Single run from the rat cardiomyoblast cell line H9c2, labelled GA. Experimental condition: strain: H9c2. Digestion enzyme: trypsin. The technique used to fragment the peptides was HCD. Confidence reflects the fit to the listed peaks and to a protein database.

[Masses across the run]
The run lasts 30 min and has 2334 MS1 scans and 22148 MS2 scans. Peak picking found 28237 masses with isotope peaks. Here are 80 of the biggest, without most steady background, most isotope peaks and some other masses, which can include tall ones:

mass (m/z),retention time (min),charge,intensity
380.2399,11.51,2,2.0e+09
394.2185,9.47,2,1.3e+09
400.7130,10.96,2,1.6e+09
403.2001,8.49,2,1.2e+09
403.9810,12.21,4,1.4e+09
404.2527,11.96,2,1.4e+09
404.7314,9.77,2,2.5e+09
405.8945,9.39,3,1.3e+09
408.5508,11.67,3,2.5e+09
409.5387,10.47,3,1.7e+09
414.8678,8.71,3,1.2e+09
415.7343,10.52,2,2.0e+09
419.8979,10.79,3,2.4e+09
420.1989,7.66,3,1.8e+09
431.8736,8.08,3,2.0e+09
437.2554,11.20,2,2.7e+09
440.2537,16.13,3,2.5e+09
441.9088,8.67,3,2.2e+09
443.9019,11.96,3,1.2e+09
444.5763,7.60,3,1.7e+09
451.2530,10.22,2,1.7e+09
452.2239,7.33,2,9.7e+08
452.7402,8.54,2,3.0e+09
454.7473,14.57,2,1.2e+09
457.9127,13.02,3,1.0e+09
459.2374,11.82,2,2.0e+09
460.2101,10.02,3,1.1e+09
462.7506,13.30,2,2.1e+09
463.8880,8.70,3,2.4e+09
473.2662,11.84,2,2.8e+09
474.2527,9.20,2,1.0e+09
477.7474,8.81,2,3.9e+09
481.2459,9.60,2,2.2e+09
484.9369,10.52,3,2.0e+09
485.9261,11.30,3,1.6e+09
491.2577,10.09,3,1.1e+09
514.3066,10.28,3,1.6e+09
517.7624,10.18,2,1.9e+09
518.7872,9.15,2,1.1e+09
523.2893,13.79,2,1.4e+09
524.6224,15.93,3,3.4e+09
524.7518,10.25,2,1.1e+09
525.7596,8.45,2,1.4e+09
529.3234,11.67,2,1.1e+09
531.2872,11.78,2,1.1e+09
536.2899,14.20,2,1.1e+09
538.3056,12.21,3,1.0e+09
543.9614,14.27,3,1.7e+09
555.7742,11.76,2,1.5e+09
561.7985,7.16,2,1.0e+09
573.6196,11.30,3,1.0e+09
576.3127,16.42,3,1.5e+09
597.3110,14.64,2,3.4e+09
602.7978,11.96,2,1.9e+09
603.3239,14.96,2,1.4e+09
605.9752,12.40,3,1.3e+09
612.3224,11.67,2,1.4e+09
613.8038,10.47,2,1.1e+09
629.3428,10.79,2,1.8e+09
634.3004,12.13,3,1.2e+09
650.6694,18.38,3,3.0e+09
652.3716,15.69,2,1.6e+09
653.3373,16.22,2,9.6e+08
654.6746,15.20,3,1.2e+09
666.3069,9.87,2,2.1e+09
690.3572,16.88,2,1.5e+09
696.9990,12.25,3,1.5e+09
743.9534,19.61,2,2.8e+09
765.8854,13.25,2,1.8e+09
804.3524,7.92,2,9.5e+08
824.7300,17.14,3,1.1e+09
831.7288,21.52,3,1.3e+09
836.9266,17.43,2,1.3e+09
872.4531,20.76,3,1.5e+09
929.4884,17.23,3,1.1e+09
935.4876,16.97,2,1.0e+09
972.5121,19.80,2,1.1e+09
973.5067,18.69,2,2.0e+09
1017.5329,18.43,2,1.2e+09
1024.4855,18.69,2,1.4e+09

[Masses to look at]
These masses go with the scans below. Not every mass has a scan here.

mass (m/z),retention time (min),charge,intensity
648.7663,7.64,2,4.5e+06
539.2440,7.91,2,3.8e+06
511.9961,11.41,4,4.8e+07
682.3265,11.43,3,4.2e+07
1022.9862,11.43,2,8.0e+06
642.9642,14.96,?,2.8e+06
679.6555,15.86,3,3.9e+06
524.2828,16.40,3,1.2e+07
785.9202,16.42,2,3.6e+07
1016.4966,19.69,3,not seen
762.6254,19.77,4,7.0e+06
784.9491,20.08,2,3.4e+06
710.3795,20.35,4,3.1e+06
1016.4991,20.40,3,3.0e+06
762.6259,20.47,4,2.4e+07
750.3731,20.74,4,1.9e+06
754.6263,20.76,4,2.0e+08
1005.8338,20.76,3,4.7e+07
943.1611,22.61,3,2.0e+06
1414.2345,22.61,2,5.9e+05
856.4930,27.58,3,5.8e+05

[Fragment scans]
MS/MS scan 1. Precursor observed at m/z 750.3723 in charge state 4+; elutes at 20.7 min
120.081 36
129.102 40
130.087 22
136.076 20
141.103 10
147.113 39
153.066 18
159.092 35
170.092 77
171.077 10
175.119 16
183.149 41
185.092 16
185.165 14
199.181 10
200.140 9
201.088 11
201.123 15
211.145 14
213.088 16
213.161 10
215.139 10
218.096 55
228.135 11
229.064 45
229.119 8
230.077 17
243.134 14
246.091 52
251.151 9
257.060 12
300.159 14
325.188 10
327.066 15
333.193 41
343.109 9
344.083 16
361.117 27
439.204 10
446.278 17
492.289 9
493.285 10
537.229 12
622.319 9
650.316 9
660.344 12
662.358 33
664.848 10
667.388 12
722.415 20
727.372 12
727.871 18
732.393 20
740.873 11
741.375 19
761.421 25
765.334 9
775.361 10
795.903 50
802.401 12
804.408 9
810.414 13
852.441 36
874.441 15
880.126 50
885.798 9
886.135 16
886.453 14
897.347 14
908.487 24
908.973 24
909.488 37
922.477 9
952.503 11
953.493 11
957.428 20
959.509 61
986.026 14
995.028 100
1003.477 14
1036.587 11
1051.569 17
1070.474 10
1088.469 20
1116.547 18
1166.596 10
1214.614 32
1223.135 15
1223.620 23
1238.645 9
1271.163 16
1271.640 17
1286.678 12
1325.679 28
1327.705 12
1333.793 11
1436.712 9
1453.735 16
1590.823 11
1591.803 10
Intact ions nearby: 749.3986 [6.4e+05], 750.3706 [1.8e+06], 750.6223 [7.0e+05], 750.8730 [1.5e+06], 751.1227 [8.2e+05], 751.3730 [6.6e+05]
Peak labels: 147.113 is y1+ +K | 333.193 is y2+ +W | 446.278 is y3+ +L | 662.358 is y5+ +SE | 761.421 is y6+ +V | 908.487 is y7+ +F | 1036.587 is y8+ +K | 1238.645 is y10+ +SD | 1325.679 is y11+ +S | 1453.735 is y12+ +Q | 727.372 is y12++ | 795.903 is y13++ +H | 852.441 is y14++ +L | 959.509 is y16++ +TL | 995.028 is y17++ +A | 1051.569 is y18++ +I | 1214.614 is y21++ +N[Ammonia-loss]DN | 1271.163 is y22++ +L | 880.126 is y23+++ +P | 660.344 is y23++++ | 246.091 is b2+ +NM | 361.117 is b3+ +D | 897.347 is b8+ | 129.102 is y1-H2O+ | 130.087 is y1-NH3+ | 1436.712 is y12-NH3+ | 986.026 is y17-H2O++ | 229.064 is b2-NH3+ | 343.109 is b3-H2O+ | 218.096 is a2+ | 183.149 is PL-CO internal | 185.092 is DP-CO internal | 200.140 is NI-CO internal | 211.145 is PL internal | 213.088 is DP internal | 215.139 is TL internal | 228.135 is NI internal | 230.077 is DN internal | 243.134 is EL internal | 251.151 is LH internal | 537.229 is PLN[Ammonia-loss]DN internal | 650.316 is PLN[Ammonia-loss]DNI internal | 120.081 is Imm-F | 159.092 is Imm-W | 727.871 is y12++ iso1
Candidate peptides:
1. NMDPLN[Ammonia-loss]DNIATLLHQSSDKFVSELWK (0.35)
2. NMDPLNDN[Ammonia-loss]IATLLHQSSDKFVSELWK (0.35)
The peaks do not settle the modification site.

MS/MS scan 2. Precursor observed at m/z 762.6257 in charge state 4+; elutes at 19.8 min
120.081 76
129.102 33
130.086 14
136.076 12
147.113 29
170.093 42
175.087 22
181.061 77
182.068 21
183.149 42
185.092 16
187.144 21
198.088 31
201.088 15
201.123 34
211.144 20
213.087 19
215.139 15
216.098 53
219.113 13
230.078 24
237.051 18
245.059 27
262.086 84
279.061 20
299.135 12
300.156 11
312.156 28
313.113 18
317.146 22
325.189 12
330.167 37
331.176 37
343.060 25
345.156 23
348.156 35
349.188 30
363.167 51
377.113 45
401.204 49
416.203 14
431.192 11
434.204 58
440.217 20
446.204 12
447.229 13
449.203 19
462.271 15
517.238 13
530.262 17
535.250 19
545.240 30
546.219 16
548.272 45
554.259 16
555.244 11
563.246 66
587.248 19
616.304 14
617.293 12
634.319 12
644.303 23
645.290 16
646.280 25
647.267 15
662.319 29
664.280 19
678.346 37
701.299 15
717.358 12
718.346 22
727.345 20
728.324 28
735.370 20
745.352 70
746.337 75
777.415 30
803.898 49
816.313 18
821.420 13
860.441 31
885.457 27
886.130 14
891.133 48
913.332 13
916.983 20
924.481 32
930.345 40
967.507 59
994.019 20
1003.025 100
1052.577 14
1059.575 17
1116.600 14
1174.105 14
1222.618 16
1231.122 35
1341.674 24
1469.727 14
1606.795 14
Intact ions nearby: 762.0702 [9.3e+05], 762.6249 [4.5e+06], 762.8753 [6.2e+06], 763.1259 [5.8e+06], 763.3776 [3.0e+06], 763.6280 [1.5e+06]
Peak labels: 147.113 is y1+ +K | 349.188 is y2+ +W[Oxidation] | 462.271 is y3+ +L | 678.346 is y5+ +SE | 777.415 is y6+ +V | 924.481 is y7+ +F | 1052.577 is y8+ +K | 1341.674 is y11+ +SSD | 1469.727 is y12+ +Q | 735.370 is y12++ | 1606.795 is y13+ +H | 803.898 is y13++ | 860.441 is y14++ +L | 916.983 is y15++ +L | 967.507 is y16++ +T | 1003.025 is y17++ +A | 1059.575 is y18++ +I | 1174.105 is y20++ +DN | 1231.122 is y21++ +N | 891.133 is y23+++ +PL | 262.086 is b2+ +NM[Oxidation] | 377.113 is b3+ +D | 587.248 is b5+ +PL | 701.299 is b6+ +N | 816.313 is b7+ +D | 129.102 is y1-H2O+ | 130.086 is y1-NH3+ | 331.176 is y2-H2O+ | 994.019 is y17-H2O++ | 1222.618 is y21-NH3++ | 198.088 is b2-CH4SO+ | 245.059 is b2-NH3+ | 313.113 is b3-CH4SO+ | 913.332 is b8-NH3+ | 312.156 is SEL-H2O internal | 325.189 is PLN internal | 330.167 is SEL internal | 440.217 is DPLN internal | 554.259 is PLNDN internal | 120.081 is Imm-F
Candidate peptides:
1. NM[Oxidation]DPLNDNIATLLHQSSDKFVSELW[Oxidation]K (0.90)

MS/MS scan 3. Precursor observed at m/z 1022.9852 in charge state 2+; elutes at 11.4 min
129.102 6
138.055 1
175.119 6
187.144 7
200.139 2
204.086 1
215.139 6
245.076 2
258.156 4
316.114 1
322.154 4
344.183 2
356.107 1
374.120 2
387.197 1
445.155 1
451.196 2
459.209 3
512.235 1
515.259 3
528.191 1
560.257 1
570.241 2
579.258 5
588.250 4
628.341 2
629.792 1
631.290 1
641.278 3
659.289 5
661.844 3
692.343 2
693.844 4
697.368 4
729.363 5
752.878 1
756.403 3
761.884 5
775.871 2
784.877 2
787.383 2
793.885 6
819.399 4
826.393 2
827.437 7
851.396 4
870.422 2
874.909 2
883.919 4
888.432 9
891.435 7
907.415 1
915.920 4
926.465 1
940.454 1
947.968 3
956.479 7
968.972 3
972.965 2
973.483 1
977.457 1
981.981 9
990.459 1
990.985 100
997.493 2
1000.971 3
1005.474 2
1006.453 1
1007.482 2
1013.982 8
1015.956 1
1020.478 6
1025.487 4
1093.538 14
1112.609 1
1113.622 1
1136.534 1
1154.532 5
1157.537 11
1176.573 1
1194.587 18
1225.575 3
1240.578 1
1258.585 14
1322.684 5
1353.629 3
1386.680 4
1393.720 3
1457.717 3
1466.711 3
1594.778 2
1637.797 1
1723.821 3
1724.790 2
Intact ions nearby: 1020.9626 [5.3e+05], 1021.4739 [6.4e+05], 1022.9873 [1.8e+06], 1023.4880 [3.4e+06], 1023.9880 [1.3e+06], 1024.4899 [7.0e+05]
Peak labels: 175.119 is y1+ +R | 322.154 is y2+ +M[Oxidation] | 451.196 is y3+ +E | 579.258 is y4+ +Q | 692.343 is y5+ +I | 891.435 is y7+ +AQ | 1020.478 is y8+ +E | 1157.537 is y9+ +H | 1258.585 is y10+ +T | 629.792 is y10++ | 1386.680 is y11+ +K | 693.844 is y11++ | 1457.717 is y12+ +A | 729.363 is y12++ | 793.885 is y13++ +E | 851.396 is y14++ +D | 915.920 is y15++ +E | 215.139 is b2+ +TL | 344.183 is b3+ +E | 459.209 is b4+ +D | 588.250 is b5+ +E | 659.289 is b6+ +A | 787.383 is b7+ +K | 888.432 is b8+ +T | 1025.487 is b9+ +H | 1154.532 is b10+ +E | 1225.575 is b11+ +A | 1353.629 is b12+ +Q | 1466.711 is b13+ +I | 1594.778 is b14+ +Q | 1723.821 is b15+ +E | 258.156 is y2-CH4SO+ | 387.197 is y3-CH4SO+ | 515.259 is y4-CH4SO+ | 628.341 is y5-CH4SO+ | 756.403 is y6-CH4SO+ | 827.437 is y7-CH4SO+ | 956.479 is y8-CH4SO+ | 1093.538 is y9-CH4SO+ | 1194.587 is y10-CH4SO+ | 1240.578 is y10-H2O+ | 1322.684 is y11-CH4SO+ | 661.844 is y11-CH4SO++ | 1393.720 is y12-CH4SO+ | 697.368 is y12-CH4SO++ | 761.884 is y13-CH4SO++ | 784.877 is y13-H2O++ | 1637.797 is y14-CH4SO+ | 819.399 is y14-CH4SO++ | 883.919 is y15-CH4SO++ | 570.241 is b5-H2O+ | 641.278 is b6-H2O+ | 870.422 is b8-H2O+ | 1007.482 is b9-H2O+ | 187.144 is a2+ | 560.257 is a5+ | 631.290 is a6+ | 997.493 is a9+ | 990.985 is p-CH4SO++ | 1013.982 is p-H2O++ | 200.139 is AK internal | 245.076 is ED internal | 316.114 is DEA internal | 356.107 is EDE-H2O internal | 374.120 is EDE internal | 445.155 is EDEA internal
Candidate peptides:
1. TLEDEAKTHEAQIQEM[Oxidation]R (0.99)

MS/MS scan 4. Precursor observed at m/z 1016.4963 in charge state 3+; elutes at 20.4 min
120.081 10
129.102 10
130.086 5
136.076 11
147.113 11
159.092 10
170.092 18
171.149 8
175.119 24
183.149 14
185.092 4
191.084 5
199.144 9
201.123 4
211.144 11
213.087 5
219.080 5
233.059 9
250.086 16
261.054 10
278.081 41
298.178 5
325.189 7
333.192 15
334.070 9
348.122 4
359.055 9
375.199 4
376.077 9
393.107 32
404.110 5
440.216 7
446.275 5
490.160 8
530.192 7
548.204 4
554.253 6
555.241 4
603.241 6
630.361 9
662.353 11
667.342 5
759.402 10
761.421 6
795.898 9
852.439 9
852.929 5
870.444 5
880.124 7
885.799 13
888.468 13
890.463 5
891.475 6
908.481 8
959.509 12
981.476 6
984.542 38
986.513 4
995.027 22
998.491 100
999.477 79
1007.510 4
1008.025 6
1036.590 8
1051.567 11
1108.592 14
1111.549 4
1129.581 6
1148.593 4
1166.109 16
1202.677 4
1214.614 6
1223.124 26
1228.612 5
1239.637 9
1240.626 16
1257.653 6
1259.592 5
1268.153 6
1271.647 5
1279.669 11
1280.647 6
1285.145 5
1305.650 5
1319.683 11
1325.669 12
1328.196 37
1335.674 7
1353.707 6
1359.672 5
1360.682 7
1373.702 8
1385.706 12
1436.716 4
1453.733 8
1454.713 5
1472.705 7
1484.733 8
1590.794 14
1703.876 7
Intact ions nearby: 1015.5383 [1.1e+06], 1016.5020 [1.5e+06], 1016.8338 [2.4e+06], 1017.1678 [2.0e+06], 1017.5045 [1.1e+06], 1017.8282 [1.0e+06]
Peak labels: 147.113 is y1+ +K | 333.192 is y2+ +W | 446.275 is y3+ +L | 662.353 is y5+ +SE | 761.421 is y6+ +V | 908.481 is y7+ +F | 1036.590 is y8+ +K | 1325.669 is y11+ +SSD | 1453.733 is y12+ +Q | 1590.794 is y13+ +H | 795.898 is y13++ | 1703.876 is y14+ +L | 852.439 is y14++ | 959.509 is y16++ +TL | 995.027 is y17++ +A | 1051.567 is y18++ +I | 1108.592 is y19++ +N | 1166.109 is y20++ +D | 1223.124 is y21++ +N | 1279.669 is y22++ +L | 1328.196 is y23++ +P | 885.799 is y23+++ | 1385.706 is y24++ +D | 278.081 is b2+ +NM[Dioxidation] | 393.107 is b3+ +D | 490.160 is b4+ +P | 603.241 is b5+ +L | 129.102 is y1-H2O+ | 130.086 is y1-NH3+ | 1436.716 is y12-NH3+ | 986.513 is y17-NH3++ | 1214.614 is y21-NH3++ | 1319.683 is y23-NH3++ | 261.054 is b2-NH3+ | 376.077 is b3-NH3+ | 250.086 is a2+ | 183.149 is PL-CO internal | 185.092 is DP-CO internal | 211.144 is PL internal | 213.087 is DP internal | 325.189 is PLN internal | 440.216 is DPLN internal | 554.253 is PLNDN internal | 667.342 is PLNDNI internal | 120.081 is Imm-F | 159.092 is Imm-W
Candidate peptides:
1. NM[Dioxidation]DPLNDNIATLLHQSSDKFVSELWK (0.85)

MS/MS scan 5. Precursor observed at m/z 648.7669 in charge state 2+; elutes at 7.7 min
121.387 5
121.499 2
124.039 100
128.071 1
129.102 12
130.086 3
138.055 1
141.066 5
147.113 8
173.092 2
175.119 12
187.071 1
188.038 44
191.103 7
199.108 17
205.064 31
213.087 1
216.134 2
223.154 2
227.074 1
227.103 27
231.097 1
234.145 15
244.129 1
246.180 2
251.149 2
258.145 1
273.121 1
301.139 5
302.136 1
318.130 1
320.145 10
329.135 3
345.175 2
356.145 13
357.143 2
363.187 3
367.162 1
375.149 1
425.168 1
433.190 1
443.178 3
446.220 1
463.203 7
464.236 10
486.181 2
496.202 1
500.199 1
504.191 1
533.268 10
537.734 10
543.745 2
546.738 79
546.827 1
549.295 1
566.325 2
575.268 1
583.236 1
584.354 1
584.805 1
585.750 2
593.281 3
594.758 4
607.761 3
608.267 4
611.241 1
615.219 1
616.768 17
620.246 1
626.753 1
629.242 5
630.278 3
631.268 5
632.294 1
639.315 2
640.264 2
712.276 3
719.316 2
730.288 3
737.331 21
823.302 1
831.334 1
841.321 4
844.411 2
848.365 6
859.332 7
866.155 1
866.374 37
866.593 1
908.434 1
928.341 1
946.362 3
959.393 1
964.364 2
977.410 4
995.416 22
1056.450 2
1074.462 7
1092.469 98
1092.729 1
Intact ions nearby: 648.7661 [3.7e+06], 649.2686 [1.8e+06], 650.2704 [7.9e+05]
Peak labels: 147.113 is y1+ +K | 234.145 is y2+ +S | 363.187 is y3+ +E | 464.236 is y4+ +T | 593.281 is y5+ +E | 737.331 is y7+ +SG | 866.374 is y8+ +E | 995.416 is y9+ +E | 1092.469 is y10+ +P | 546.738 is y10++ | 205.064 is b2+ +GM[Oxidation] | 129.102 is y1-H2O+ | 130.086 is y1-NH3+ | 216.134 is y2-H2O+ | 345.175 is y3-H2O+ | 446.220 is y4-H2O+ | 575.268 is y5-H2O+ | 632.294 is y6-H2O+ | 719.316 is y7-H2O+ | 848.365 is y8-H2O+ | 977.410 is y9-H2O+ | 1074.462 is y10-H2O+ | 537.734 is y10-H2O++ | 141.066 is b2-CH4SO+ | 367.162 is b4-CH4SO+ | 496.202 is b5-CH4SO+ | 583.236 is b6-CH4SO+ | 616.768 is p-CH4SO++ | 187.071 is GE internal | 199.108 is PE-CO internal | 213.087 is ET-H2O internal | 227.103 is PE internal | 231.097 is ET internal | 318.130 is TES internal | 356.145 is PEE internal | 375.149 is SGET internal | 443.178 is PEES internal | 500.199 is PEESG internal | 629.242 is PEESGE internal
Candidate peptides:
1. GM[Oxidation]PEESGETESK (0.99)

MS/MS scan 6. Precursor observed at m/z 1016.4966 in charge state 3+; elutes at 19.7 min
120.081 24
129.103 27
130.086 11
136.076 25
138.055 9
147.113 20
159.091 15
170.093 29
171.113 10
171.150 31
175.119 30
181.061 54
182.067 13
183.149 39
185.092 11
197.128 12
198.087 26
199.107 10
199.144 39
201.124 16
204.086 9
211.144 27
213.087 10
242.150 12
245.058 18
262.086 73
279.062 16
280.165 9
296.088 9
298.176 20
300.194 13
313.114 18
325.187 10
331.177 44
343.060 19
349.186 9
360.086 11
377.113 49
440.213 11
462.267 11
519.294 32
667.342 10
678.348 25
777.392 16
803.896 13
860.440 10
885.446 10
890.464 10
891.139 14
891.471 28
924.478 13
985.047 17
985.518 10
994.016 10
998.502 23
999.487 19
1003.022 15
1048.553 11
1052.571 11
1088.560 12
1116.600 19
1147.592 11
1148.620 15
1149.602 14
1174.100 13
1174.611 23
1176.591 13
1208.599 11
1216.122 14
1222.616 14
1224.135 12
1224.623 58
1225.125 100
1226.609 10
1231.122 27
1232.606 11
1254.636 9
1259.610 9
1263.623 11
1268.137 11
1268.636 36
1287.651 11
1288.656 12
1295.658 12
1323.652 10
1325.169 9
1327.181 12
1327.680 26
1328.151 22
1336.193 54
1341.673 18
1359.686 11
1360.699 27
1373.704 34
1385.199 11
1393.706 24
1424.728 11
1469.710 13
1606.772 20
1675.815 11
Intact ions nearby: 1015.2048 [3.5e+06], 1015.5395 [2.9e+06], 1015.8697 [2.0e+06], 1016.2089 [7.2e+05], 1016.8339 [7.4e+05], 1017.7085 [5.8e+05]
Same neutral mass as scan 2, at another charge and at about the same time. Shared peaks include scan 2's y11+, y12+, y13+, y13++, y14++, y17++, y20++ and y21++.
Peak labels: 147.113 is y1+ +K | 349.186 is y2+ +W[Oxidation] | 462.267 is y3+ +L | 678.348 is y5+ +SE | 924.478 is y7+ +FV | 1052.571 is y8+ +K | 1254.636 is y10+ +SD | 1341.673 is y11+ +S | 1469.710 is y12+ +Q | 1606.772 is y13+ +H | 803.896 is y13++ | 860.440 is y14++ +L | 1003.022 is y17++ +ATL | 1116.600 is y19++ +NI | 1174.100 is y20++ +D | 1231.122 is y21++ +N | 1287.651 is y22++ +L | 1336.193 is y23++ +P | 1393.706 is y24++ +D | 262.086 is b2+ +NM[Oxidation] | 377.113 is b3+ +D | 129.103 is y1-H2O+ | 130.086 is y1-NH3+ | 331.177 is y2-H2O+ | 1149.602 is y9-H2O+ | 1323.652 is y11-H2O+ | 994.016 is y17-H2O++ | 1222.616 is y21-NH3++ | 1327.181 is y23-H2O++ | 1327.680 is y23-NH3++ | 1385.199 is y24-NH3++ | 198.087 is b2-CH4SO+ | 245.058 is b2-NH3+ | 313.114 is b3-CH4SO+ | 360.086 is b3-NH3+ | 325.187 is PLN internal | 440.213 is DPLN internal | 667.342 is PLNDNI internal | 120.081 is Imm-F | 159.091 is Imm-W | 1174.611 is y20++ iso1
Candidate peptides:
1. NM[Oxidation]DPLNDNIATLLHQSSDKFVSELW[Oxidation]K (0.90)

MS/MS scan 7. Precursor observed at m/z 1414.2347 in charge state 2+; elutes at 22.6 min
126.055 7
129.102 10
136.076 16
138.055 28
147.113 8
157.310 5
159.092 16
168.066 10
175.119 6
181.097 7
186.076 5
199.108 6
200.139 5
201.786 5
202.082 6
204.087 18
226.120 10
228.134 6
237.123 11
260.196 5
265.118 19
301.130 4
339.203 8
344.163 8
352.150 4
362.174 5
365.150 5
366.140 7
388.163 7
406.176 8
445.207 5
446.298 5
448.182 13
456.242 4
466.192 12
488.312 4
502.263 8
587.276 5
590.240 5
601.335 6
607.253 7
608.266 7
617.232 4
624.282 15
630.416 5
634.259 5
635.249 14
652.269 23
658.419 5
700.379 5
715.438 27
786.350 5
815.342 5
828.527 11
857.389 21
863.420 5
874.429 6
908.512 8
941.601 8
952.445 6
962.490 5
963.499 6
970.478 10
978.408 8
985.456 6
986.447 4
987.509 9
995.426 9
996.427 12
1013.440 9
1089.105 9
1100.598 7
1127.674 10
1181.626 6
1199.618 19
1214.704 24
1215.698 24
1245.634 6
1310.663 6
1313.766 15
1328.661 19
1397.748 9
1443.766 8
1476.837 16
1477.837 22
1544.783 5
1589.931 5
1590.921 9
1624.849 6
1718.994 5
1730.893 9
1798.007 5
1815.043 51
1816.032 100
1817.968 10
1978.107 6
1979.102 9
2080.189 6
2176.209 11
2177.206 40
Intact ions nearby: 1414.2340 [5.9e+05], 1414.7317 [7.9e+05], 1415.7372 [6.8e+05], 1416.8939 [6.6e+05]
Peak labels: 147.113 is y1+ +K | 260.196 is y2+ +I | 488.312 is y4+ +DI | 658.419 is y6+ +GL | 715.438 is y7+ +G | 828.527 is y8+ +I | 941.601 is y9+ +L | 1127.674 is y11+ +GE | 1214.704 is y12+ +S | 1313.766 is y13+ +V | 1476.837 is y14+ +Y | 1589.931 is y15+ +L | 1815.043 is y17+ +PQ | 1978.107 is y18+ +Y | 2176.209 is y20+ +PT | 1181.626 is y21++ +W | 265.118 is b2+ +TY | 352.150 is b3+ +S | 466.192 is b4+ +N | 652.269 is b5+ +W | 1013.440 is b8+ +PTY | 129.102 is y1-H2O+ | 1798.007 is y17-NH3+ | 448.182 is b4-H2O+ | 634.259 is b5-H2O+ | 635.249 is b5-NH3+ | 995.426 is b8-H2O+ | 996.427 is b8-NH3+ | 237.123 is a2+ | 624.282 is a5+ | 228.134 is IGG internal | 339.203 is PQL internal | 344.163 is PTY-H2O internal | 362.174 is PTY internal | 365.150 is YSN internal | 388.163 is SNW internal | 601.335 is PQLYV internal | 136.076 is Imm-Y | 159.092 is Imm-W | 1215.698 is y12+ iso1 | 1477.837 is y14+ iso1 | 1816.032 is y17+ iso1 | 1979.102 is y18+ iso1
Candidate peptides:
1. TYSNWPTYPQLYVSGELIGGLDIIK (0.99)

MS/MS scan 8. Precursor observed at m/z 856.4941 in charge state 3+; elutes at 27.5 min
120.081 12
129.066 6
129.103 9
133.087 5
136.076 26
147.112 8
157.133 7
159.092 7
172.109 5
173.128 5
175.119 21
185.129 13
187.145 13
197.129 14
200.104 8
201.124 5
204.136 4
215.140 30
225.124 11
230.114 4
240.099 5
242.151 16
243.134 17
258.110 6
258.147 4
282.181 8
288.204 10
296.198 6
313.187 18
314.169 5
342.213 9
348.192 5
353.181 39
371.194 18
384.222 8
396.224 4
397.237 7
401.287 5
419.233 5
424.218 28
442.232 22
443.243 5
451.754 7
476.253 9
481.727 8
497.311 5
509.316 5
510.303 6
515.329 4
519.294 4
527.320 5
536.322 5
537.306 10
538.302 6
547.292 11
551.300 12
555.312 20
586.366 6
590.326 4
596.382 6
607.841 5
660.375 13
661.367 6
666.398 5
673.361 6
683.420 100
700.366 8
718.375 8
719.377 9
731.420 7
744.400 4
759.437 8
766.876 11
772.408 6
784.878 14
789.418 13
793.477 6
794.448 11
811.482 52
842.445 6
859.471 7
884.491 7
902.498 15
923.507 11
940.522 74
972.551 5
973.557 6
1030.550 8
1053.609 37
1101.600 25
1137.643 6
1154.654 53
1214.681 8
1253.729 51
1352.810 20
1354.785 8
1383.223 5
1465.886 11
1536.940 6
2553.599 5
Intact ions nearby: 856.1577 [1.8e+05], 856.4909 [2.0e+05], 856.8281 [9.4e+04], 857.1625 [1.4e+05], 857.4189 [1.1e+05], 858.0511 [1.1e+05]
Peak labels: 175.119 is y1+ +R | 288.204 is y2+ +L | 401.287 is y3+ +L | 515.329 is y4+ +N | 586.366 is y5+ +A | 683.420 is y6+ +P | 342.213 is y6++ | 811.482 is y7+ +Q | 940.522 is y8+ +E | 1053.609 is y9+ +L | 1154.654 is y10+ +T | 1253.729 is y11+ +V | 1352.810 is y12+ +V | 1465.886 is y13+ +L | 243.134 is b2+ +EL | 371.194 is b3+ +Q | 442.232 is b4+ +A | 555.312 is b5+ +L | 718.375 is b6+ +Y | 789.418 is b7+ +A | 902.498 is b8+ +L | 1030.550 is b9+ +Q | 1101.600 is b10+ +A | 1214.681 is b11+ +L | 666.398 is y6-NH3+ | 794.448 is y7-NH3+ | 923.507 is y8-NH3+ | 1137.643 is y10-NH3+ | 225.124 is b2-H2O+ | 353.181 is b3-H2O+ | 424.218 is b4-H2O+ | 537.306 is b5-H2O+ | 700.366 is b6-H2O+ | 884.491 is b8-H2O+ | 215.140 is a2+ | 527.320 is a5+ | 157.133 is AL-CO internal | 172.109 is QA-CO internal | 173.128 is VT-CO internal | 185.129 is AL internal | 200.104 is QA internal | 201.124 is VT internal | 230.114 is EQ-CO internal | 240.099 is EQ-H2O internal | 242.151 is LQ internal | 258.110 is EQ internal | 313.187 is LQA internal | 348.192 is ALY internal | 384.222 is ALQA internal | 396.224 is PANL internal | 419.233 is ALYA internal | 476.253 is QALY internal | 136.076 is Imm-Y | 719.377 is b6+ iso1
Candidate peptides:
1. ELQALYALQALVVTLEQPANLLR selected as M+1 (0.90)

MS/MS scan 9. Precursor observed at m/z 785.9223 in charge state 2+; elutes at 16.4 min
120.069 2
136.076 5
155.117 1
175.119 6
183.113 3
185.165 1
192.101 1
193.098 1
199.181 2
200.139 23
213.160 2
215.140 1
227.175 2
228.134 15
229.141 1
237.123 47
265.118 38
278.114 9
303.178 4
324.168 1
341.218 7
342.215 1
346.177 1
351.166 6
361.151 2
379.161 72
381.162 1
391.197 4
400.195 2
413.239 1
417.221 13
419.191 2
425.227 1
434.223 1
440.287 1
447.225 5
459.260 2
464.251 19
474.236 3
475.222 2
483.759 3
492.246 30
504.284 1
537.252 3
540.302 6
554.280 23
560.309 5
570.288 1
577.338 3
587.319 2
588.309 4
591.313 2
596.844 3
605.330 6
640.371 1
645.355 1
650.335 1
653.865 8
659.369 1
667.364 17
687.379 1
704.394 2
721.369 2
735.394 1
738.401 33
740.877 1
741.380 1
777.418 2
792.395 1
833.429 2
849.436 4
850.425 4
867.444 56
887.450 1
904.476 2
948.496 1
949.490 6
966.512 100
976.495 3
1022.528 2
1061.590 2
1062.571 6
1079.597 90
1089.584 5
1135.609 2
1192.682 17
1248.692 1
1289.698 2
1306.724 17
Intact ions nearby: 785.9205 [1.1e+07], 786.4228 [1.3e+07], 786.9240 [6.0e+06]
Peak labels: 175.119 is y1+ +R | 303.178 is y2+ +Q | 417.221 is y3+ +N | 554.280 is y4+ +H | 667.364 is y5+ +L | 738.401 is y6+ +A | 867.444 is y7+ +E | 434.223 is y7++ | 966.512 is y8+ +V | 483.759 is y8++ | 1079.597 is y9+ +I | 540.302 is y9++ | 1192.682 is y10+ +I | 596.844 is y10++ | 1306.724 is y11+ +N | 653.865 is y11++ | 735.394 is y12++ +Y | 265.118 is b2+ +TY | 379.161 is b3+ +N | 492.246 is b4+ +I | 605.330 is b5+ +I | 704.394 is b6+ +V | 904.476 is b8+ +EA | 400.195 is y3-NH3+ | 537.252 is y4-NH3+ | 650.335 is y5-NH3+ | 721.369 is y6-NH3+ | 849.436 is y7-H2O+ | 948.496 is y8-H2O+ | 949.490 is y8-NH3+ | 1061.590 is y9-H2O+ | 1062.571 is y9-NH3+ | 1289.698 is y11-NH3+ | 645.355 is y11-NH3++ | 361.151 is b3-H2O+ | 474.236 is b4-H2O+ | 475.222 is b4-NH3+ | 587.319 is b5-H2O+ | 588.309 is b5-NH3+ | 887.450 is b8-NH3+ | 237.123 is a2+ | 351.166 is a3+ | 464.251 is a4+ | 577.338 is a5+ | 185.165 is IV-CO internal | 199.181 is II-CO internal | 200.139 is NI-CO internal | 213.160 is IV internal | 227.175 is II internal | 228.134 is NI internal | 278.114 is YN internal | 341.218 is NII internal | 391.197 is YNI internal | 413.239 is IVEA internal | 440.287 is NIIV internal | 504.284 is YNII internal | 136.076 is Imm-Y
Candidate peptides:
1. TYNIIVEALHNQR (0.99)

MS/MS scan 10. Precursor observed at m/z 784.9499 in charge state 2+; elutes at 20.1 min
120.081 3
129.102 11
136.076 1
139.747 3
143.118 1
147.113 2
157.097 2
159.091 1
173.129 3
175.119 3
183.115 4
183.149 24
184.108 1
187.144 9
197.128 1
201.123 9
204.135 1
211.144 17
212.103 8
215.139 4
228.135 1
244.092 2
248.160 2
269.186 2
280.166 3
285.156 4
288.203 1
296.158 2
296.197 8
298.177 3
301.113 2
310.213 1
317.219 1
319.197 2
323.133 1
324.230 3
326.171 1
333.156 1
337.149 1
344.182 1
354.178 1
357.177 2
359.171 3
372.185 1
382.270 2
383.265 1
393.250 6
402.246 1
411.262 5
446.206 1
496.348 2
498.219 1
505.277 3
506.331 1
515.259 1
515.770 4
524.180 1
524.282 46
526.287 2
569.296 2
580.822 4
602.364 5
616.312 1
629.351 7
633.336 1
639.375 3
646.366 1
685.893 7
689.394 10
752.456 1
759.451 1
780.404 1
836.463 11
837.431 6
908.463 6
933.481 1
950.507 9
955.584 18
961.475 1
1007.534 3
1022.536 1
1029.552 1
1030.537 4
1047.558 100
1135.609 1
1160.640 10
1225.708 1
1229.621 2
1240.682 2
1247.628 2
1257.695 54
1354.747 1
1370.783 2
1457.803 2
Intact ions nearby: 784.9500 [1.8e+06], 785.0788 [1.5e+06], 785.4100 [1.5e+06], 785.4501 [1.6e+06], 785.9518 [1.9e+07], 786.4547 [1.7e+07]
Peak labels: 147.113 is y1+ +K | 204.135 is y2+ +G | 317.219 is y3+ +L | 759.451 is y7+ | 955.584 is y9+ +PV | 1225.708 is y12+ +NGV | 1354.747 is y13+ +E | 215.139 is b2+ +TL | 344.182 is b3+ +E | 129.102 is y1-H2O+ | 629.351 is y6-NH3+ | 197.128 is b2-H2O+ | 326.171 is b3-H2O+ | 498.219 is b5-NH3+ | 187.144 is a2+
Candidate peptides:
1. TLENGVPVLSELLGK (0.90)
Another precursor seems to contribute: GVQYLNEIKDSVVAGFQWATK [z=3] - 157.097 is b2+ | 248.160 is y2+ | 285.156 is b3+ | 319.197 is y3+ | 505.277 is y4+ | 633.336 is y5+ | 780.404 is y6+ | 837.431 is y7+ | 908.463 is y8+ | 1007.534 is y9+ | 1247.628 is b11+

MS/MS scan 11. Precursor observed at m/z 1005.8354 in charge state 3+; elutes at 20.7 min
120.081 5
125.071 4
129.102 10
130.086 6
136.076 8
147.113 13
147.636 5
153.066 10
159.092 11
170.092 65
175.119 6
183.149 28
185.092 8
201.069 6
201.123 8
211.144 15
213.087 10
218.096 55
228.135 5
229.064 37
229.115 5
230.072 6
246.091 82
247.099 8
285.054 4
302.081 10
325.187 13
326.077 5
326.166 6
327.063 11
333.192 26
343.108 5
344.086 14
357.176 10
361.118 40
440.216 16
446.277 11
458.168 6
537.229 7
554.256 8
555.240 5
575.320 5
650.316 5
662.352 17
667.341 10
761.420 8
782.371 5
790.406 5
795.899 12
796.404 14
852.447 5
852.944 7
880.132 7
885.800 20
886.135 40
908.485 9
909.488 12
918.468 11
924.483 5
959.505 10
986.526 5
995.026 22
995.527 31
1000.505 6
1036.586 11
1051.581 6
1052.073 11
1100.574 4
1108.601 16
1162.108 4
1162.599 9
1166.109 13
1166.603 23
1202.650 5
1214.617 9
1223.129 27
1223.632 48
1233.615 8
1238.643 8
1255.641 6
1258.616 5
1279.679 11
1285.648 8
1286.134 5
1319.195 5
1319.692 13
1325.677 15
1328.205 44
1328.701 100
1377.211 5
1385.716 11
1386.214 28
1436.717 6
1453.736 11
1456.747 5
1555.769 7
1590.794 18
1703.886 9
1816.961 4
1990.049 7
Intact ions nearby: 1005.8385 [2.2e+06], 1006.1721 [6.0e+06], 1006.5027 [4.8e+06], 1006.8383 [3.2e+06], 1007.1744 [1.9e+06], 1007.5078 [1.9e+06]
Compared with scan 4, the neutral mass is about 31.98 Da lighter. The peaks in common include scan 4's y18++, y19++, y20++, y21++, y22++, y23++, y23+++ and y24++. Moved by the same mass: that scan's b2+ to 246.091, b3+ to 361.118, b4+ to 458.168.
Peak labels: 147.113 is y1+ +K | 333.192 is y2+ +W | 446.277 is y3+ +L | 575.320 is y4+ +E | 662.352 is y5+ +S | 761.420 is y6+ +V | 908.485 is y7+ +F | 1036.586 is y8+ +K | 1238.643 is y10+ +SD | 1325.677 is y11+ +S | 1453.736 is y12+ +Q | 1590.794 is y13+ +H | 795.899 is y13++ | 1703.886 is y14+ +L | 852.447 is y14++ | 1816.961 is y15+ +L | 959.505 is y16++ +T | 995.026 is y17++ +A | 1051.581 is y18++ +I | 1108.601 is y19++ +N | 1166.109 is y20++ +D | 1223.129 is y21++ +N | 1279.679 is y22++ +L | 1328.205 is y23++ +P | 885.800 is y23+++ | 1385.716 is y24++ +D | 246.091 is b2+ +NM | 361.118 is b3+ +D | 458.168 is b4+ +P | 129.102 is y1-H2O+ | 130.086 is y1-NH3+ | 1436.717 is y12-NH3+ | 986.526 is y17-NH3++ | 1214.617 is y21-NH3++ | 1319.195 is y23-H2O++ | 1319.692 is y23-NH3++ | 1377.211 is y24-NH3++ | 229.064 is b2-NH3+ | 343.108 is b3-H2O+ | 218.096 is a2+ | 183.149 is PL-CO internal | 185.092 is DP-CO internal | 211.144 is PL internal | 213.087 is DP internal | 228.135 is LN internal | 325.187 is PLN internal | 440.216 is DPLN internal | 554.256 is PLNDN internal | 667.341 is PLNDNI internal | 120.081 is Imm-F | 159.092 is Imm-W | 796.404 is y13++ iso1 | 852.944 is y14++ iso1 | 886.135 is y23+++ iso1 | 995.527 is y17++ iso1 | 1166.603 is y20++ iso1 | 1223.632 is y21++ iso1 | 1328.701 is y23++ iso1 | 1386.214 is y24++ iso1
Candidate peptides:
1. NMDPLNDNIATLLHQSSDKFVSELWK (0.99)

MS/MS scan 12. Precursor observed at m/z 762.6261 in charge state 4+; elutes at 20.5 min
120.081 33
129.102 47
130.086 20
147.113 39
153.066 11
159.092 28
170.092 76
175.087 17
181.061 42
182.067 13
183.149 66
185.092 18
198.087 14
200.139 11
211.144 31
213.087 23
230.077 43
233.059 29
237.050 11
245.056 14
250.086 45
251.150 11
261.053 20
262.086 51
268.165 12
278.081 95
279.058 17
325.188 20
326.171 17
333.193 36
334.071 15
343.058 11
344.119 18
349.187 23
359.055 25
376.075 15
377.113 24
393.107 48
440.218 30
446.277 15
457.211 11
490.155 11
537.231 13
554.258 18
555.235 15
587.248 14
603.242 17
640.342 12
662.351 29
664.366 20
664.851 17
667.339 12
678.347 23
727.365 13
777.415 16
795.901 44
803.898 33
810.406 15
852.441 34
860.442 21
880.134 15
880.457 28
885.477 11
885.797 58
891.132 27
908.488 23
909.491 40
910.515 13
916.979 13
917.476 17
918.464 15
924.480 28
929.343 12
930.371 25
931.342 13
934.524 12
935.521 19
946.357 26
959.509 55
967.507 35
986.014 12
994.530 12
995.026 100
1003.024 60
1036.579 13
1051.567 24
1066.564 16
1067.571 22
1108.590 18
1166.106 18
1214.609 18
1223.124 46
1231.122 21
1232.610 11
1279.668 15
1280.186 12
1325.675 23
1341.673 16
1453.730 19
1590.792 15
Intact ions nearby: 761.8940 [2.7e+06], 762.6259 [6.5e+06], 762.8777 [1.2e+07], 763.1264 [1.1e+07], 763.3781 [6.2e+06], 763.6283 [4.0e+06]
Same neutral mass as scan 4, in a different charge state and at about the same time. The peaks in common include scan 4's y16++, y17++, y18++, y19++, y20++, y21++, y22++ and y23+++.
Peak labels: 147.113 is y1+ +K | 333.193 is y2+ +W | 446.277 is y3+ +L | 662.351 is y5+ +SE | 908.488 is y7+ +FV | 1036.579 is y8+ +K | 1325.675 is y11+ +SSD | 1453.730 is y12+ +Q | 727.365 is y12++ | 1590.792 is y13+ +H | 795.901 is y13++ | 852.441 is y14++ +L | 959.509 is y16++ +TL | 995.026 is y17++ +A | 1051.567 is y18++ +I | 1108.590 is y19++ +N | 1166.106 is y20++ +D | 1223.124 is y21++ +N | 1279.668 is y22++ +L | 885.797 is y23+++ +P | 278.081 is b2+ +NM[Dioxidation] | 393.107 is b3+ +D | 490.155 is b4+ +P | 603.242 is b5+ +L | 946.357 is b8+ +NDN | 129.102 is y1-H2O+ | 130.086 is y1-NH3+ | 986.014 is y17-H2O++ | 1214.609 is y21-NH3++ | 261.053 is b2-NH3+ | 250.086 is a2+ | 183.149 is PL-CO internal | 185.092 is DP-CO internal | 211.144 is PL internal | 213.087 is DP internal | 230.077 is ND internal | 251.150 is LH internal | 325.188 is PLN internal | 326.171 is DPL internal | 344.119 is NDN internal | 554.258 is PLNDN internal | 667.339 is PLNDNI internal | 120.081 is Imm-F | 159.092 is Imm-W
Candidate peptides:
1. NM[Dioxidation]DPLNDNIATLLHQSSDKFVSELWK (0.90)

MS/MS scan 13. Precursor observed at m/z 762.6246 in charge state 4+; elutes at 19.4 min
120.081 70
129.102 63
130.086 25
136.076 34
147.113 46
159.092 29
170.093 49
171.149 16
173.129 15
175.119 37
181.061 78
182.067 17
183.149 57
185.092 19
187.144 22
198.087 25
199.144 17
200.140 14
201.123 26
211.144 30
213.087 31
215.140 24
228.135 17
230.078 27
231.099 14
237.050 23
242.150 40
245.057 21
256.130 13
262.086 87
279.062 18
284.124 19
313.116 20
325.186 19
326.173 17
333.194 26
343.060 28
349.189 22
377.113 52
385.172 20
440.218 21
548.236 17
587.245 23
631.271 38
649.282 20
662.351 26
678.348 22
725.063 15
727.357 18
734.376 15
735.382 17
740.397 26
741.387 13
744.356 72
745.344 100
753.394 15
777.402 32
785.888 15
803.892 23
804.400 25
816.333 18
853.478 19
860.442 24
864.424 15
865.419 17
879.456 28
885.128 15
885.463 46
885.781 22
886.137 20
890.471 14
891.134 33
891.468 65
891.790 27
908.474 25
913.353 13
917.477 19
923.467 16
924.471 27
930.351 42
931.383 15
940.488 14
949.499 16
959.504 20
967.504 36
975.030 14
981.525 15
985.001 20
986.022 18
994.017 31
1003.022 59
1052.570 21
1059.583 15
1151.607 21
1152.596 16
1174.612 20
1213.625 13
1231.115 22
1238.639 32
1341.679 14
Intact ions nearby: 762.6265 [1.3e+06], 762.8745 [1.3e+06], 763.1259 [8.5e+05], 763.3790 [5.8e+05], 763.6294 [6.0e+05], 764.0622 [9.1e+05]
Same neutral mass as scan 6, at another charge and at about the same time. Recurring here: scan 6's y5+, y7+, y8+, y11+, y13++, y14++, y17++ and y21++.
Peak labels: 147.113 is y1+ +K | 349.189 is y2+ +W[Oxidation] | 678.348 is y5+ +SEL | 777.402 is y6+ +V | 924.471 is y7+ +F | 1052.570 is y8+ +K | 1341.679 is y11+ +SSD | 803.892 is y13++ +HQ | 860.442 is y14++ +L | 967.504 is y16++ +TL | 1003.022 is y17++ +A | 1059.583 is y18++ +I | 1231.115 is y21++ +NDN | 891.134 is y23+++ +PL | 262.086 is b2+ +NM[Oxidation] | 377.113 is b3+ +D | 587.245 is b5+ +PL | 816.333 is b7+ +ND | 930.351 is b8+ +N | 129.102 is y1-H2O+ | 130.086 is y1-NH3+ | 908.474 is y15-NH3++ | 994.017 is y17-H2O++ | 198.087 is b2-CH4SO+ | 245.057 is b2-NH3+ | 313.116 is b3-CH4SO+ | 913.353 is b8-NH3+ | 325.186 is PLN internal | 326.173 is DPL internal | 120.081 is Imm-F | 159.092 is Imm-W | 804.400 is y13++ iso1 | 891.468 is y23+++ iso1
Candidate peptides:
1. NM[Oxidation]DPLNDNIATLLHQSSDKFVSELW[Oxidation]K (0.50)
2. NM[Oxidation]DPLNDNIATLLH[Oxidation]QSSDKFVSELWK (0.20)
The peaks do not settle the modification site.

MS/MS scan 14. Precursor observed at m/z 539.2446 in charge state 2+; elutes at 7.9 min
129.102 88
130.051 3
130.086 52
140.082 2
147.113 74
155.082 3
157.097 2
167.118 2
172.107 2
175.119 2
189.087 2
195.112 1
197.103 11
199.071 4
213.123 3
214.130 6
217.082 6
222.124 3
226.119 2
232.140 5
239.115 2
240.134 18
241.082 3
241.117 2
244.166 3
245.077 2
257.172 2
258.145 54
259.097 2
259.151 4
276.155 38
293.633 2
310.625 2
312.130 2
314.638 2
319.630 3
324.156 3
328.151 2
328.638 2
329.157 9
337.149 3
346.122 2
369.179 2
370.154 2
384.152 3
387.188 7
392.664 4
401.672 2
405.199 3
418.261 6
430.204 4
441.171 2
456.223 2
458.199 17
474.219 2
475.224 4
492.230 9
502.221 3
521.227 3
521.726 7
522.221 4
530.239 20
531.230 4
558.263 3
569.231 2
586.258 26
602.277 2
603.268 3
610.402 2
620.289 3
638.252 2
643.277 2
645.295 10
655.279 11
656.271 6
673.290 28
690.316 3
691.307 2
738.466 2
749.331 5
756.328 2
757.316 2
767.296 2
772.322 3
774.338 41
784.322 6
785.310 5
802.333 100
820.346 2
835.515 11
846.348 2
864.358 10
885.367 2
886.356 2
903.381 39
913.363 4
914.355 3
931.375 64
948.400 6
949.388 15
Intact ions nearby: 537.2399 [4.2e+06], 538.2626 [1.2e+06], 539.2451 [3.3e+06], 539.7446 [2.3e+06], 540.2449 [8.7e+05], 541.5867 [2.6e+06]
Peak labels: 147.113 is y1+ +K | 276.155 is y2+ +E | 405.199 is y3+ +E | 492.230 is y4+ +S | 620.289 is y5+ +Q | 749.331 is y6+ +E | 864.358 is y7+ +D | 214.130 is b2+ +GR | 329.157 is b3+ +D | 458.199 is b4+ +E | 586.258 is b5+ +Q | 293.633 is b5++ | 673.290 is b6+ +S | 337.149 is b6++ | 802.333 is b7+ +E | 401.672 is b7++ | 931.375 is b8+ +E | 129.102 is y1-H2O+ | 130.086 is y1-NH3+ | 258.145 is y2-H2O+ | 387.188 is y3-H2O+ | 474.219 is y4-H2O+ | 602.277 is y5-H2O+ | 603.268 is y5-NH3+ | 846.348 is y7-H2O+ | 502.221 is y8-NH3++ | 197.103 is b2-NH3+ | 312.130 is b3-NH3+ | 441.171 is b4-NH3+ | 569.231 is b5-NH3+ | 655.279 is b6-H2O+ | 328.638 is b6-NH3++ | 784.322 is b7-H2O+ | 785.310 is b7-NH3+ | 392.664 is b7-H2O++ | 913.363 is b8-H2O+ | 914.355 is b8-NH3+ | 430.204 is a4+ | 558.263 is a5+ | 645.295 is a6+ | 774.338 is a7+ | 903.381 is a8+ | 530.239 is p-H2O++ | 189.087 is SE-CO internal | 199.071 is SE-H2O internal | 217.082 is SE internal | 245.077 is DE internal | 346.122 is SEE internal
Candidate peptides:
1. GRDEQSEEK (0.99)

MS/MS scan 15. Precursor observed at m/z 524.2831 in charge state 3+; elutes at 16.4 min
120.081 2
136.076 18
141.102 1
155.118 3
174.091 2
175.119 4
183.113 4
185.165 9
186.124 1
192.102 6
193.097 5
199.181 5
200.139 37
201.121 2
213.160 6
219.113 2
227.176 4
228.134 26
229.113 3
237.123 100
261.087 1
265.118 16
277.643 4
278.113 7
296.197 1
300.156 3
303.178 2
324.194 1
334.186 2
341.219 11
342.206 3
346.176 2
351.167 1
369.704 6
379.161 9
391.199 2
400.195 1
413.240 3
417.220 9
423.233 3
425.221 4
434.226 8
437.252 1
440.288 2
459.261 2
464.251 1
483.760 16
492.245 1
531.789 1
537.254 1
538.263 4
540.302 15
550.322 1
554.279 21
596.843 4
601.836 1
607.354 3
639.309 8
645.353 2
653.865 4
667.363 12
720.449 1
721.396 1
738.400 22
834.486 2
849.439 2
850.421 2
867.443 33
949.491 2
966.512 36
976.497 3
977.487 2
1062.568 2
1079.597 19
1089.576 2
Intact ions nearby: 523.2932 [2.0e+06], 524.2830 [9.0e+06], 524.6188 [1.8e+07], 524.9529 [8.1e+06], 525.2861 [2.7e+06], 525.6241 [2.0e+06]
Same neutral mass as scan 9, in a different charge state and at about the same time. Shared peaks include scan 9's y7+, y7++, y8+, y8++, y9+, y9++, y10++ and y11++.
Peak labels: 175.119 is y1+ +R | 303.178 is y2+ +Q | 417.220 is y3+ +N | 554.279 is y4+ +H | 277.643 is y4++ | 667.363 is y5+ +L | 334.186 is y5++ | 738.400 is y6+ +A | 369.704 is y6++ | 867.443 is y7+ +E | 434.226 is y7++ | 966.512 is y8+ +V | 483.760 is y8++ | 1079.597 is y9+ +I | 540.302 is y9++ | 596.843 is y10++ +I | 653.865 is y11++ +N | 265.118 is b2+ +TY | 379.161 is b3+ +N | 492.245 is b4+ +I | 400.195 is y3-NH3+ | 537.254 is y4-NH3+ | 849.439 is y7-H2O+ | 850.421 is y7-NH3+ | 425.221 is y7-H2O++ | 949.491 is y8-NH3+ | 1062.568 is y9-NH3+ | 531.789 is y9-NH3++ | 645.353 is y11-NH3++ | 237.123 is a2+ | 351.167 is a3+ | 464.251 is a4+ | 185.165 is IV-CO internal | 199.181 is II-CO internal | 200.139 is NI-CO internal | 213.160 is IV internal | 227.176 is II internal | 228.134 is NI internal | 278.113 is YN internal | 300.156 is VEA internal | 341.219 is NII internal | 391.199 is YNI internal | 413.240 is IVEA internal | 440.288 is NIIV internal | 136.076 is Imm-Y
Candidate peptides:
1. TYNIIVEALHNQR (0.99)

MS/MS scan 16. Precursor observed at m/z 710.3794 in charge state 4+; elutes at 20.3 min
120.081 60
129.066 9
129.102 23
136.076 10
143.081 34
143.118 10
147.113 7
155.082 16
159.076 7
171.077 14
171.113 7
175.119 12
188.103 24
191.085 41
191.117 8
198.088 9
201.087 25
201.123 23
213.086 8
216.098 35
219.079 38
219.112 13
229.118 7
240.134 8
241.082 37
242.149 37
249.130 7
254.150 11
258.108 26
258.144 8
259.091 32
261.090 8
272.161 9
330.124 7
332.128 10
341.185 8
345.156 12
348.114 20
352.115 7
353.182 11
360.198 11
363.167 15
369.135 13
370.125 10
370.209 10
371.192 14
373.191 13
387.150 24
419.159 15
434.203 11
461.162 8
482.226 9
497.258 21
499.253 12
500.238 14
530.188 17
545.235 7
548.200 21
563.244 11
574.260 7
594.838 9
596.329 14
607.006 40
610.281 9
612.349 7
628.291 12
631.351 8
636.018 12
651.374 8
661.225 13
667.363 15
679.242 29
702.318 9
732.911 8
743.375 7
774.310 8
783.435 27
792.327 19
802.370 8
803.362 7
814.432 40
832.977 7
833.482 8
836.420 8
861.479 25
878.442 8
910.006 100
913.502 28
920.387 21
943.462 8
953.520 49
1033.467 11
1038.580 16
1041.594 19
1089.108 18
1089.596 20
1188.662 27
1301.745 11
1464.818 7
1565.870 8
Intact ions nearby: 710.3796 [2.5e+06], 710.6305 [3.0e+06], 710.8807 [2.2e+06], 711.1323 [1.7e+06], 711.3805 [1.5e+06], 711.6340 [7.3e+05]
Peak labels: 175.119 is y1+ +R | 360.198 is y3+ +QG | 497.258 is y4+ +H | 249.130 is y4++ | 596.329 is y5+ +V | 667.363 is y6+ +A | 814.432 is y7+ +F | 913.502 is y8+ +V | 1041.594 is y9+ +K | 1188.662 is y10+ +F | 594.838 is y10++ | 1301.745 is y11+ +L | 651.374 is y11++ | 1464.818 is y12+ +Y | 732.911 is y12++ | 1565.870 is y13+ +T | 783.435 is y13++ | 832.977 is y14++ +V | 861.479 is y15++ +G | 910.006 is y16++ +P | 607.006 is y16+++ | 953.520 is y17++ +S | 636.018 is y17+++ | 1038.580 is y19++ +GL | 1089.108 is y20++ +T | 216.098 is b2+ +NT | 363.167 is b3+ +F | 434.203 is b4+ +A | 563.244 is b5+ +E | 198.088 is b2-H2O+ | 345.156 is b3-H2O+ | 545.235 is b5-H2O+ | 802.370 is b8-H2O+ | 803.362 is b8-NH3+ | 188.103 is a2+ | 143.118 is GL-CO internal | 155.082 is PG internal | 159.076 is TG internal | 171.113 is GL internal | 191.117 is FA-CO internal | 201.087 is AE internal | 201.123 is VT internal | 219.112 is FA internal | 229.118 is EV internal | 240.134 is VTG-H2O internal | 254.150 is PGV internal | 258.144 is VTG internal | 272.161 is TGL internal | 341.185 is SPGV internal | 120.081 is Imm-F | 136.076 is Imm-Y | 833.482 is y14++ iso1
Candidate peptides:
1. NTFAEVTGLSPGVTYLFKVFAVHQGR (0.99)

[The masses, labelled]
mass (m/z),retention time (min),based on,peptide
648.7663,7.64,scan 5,GM[Oxidation]PEESGETESK
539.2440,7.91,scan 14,GRDEQSEEK
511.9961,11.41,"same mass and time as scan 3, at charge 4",TLEDEAKTHEAQIQEM[Oxidation]R
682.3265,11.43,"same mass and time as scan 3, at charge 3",TLEDEAKTHEAQIQEM[Oxidation]R
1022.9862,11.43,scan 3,TLEDEAKTHEAQIQEM[Oxidation]R
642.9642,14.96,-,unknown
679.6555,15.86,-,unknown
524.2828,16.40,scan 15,TYNIIVEALHNQR
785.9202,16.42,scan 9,TYNIIVEALHNQR
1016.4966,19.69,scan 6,NM[Oxidation]DPLNDNIATLLHQSSDKFVSELW[Oxidation]K
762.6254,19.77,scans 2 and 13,NM[Oxidation]DPLNDNIATLLHQSSDKFVSELW[Oxidation]K
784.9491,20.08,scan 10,TLENGVPVLSELLGK
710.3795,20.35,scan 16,NTFAEVTGLSPGVTYLFKVFAVHQGR
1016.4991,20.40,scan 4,NM[Dioxidation]DPLNDNIATLLHQSSDKFVSELWK
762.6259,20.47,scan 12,NM[Dioxidation]DPLNDNIATLLHQSSDKFVSELWK
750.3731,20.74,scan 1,NMDPLN[Ammonia-loss]DNIATLLHQSSDKFVSELWK (only a guess)
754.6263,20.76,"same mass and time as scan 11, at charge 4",NMDPLNDNIATLLHQSSDKFVSELWK
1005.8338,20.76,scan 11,NMDPLNDNIATLLHQSSDKFVSELWK
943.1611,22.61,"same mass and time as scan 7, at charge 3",TYSNWPTYPQLYVSGELIGGLDIIK
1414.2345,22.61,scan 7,TYSNWPTYPQLYVSGELIGGLDIIK
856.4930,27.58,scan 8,ELQALYALQALVVTLEQPANLLR selected as M+1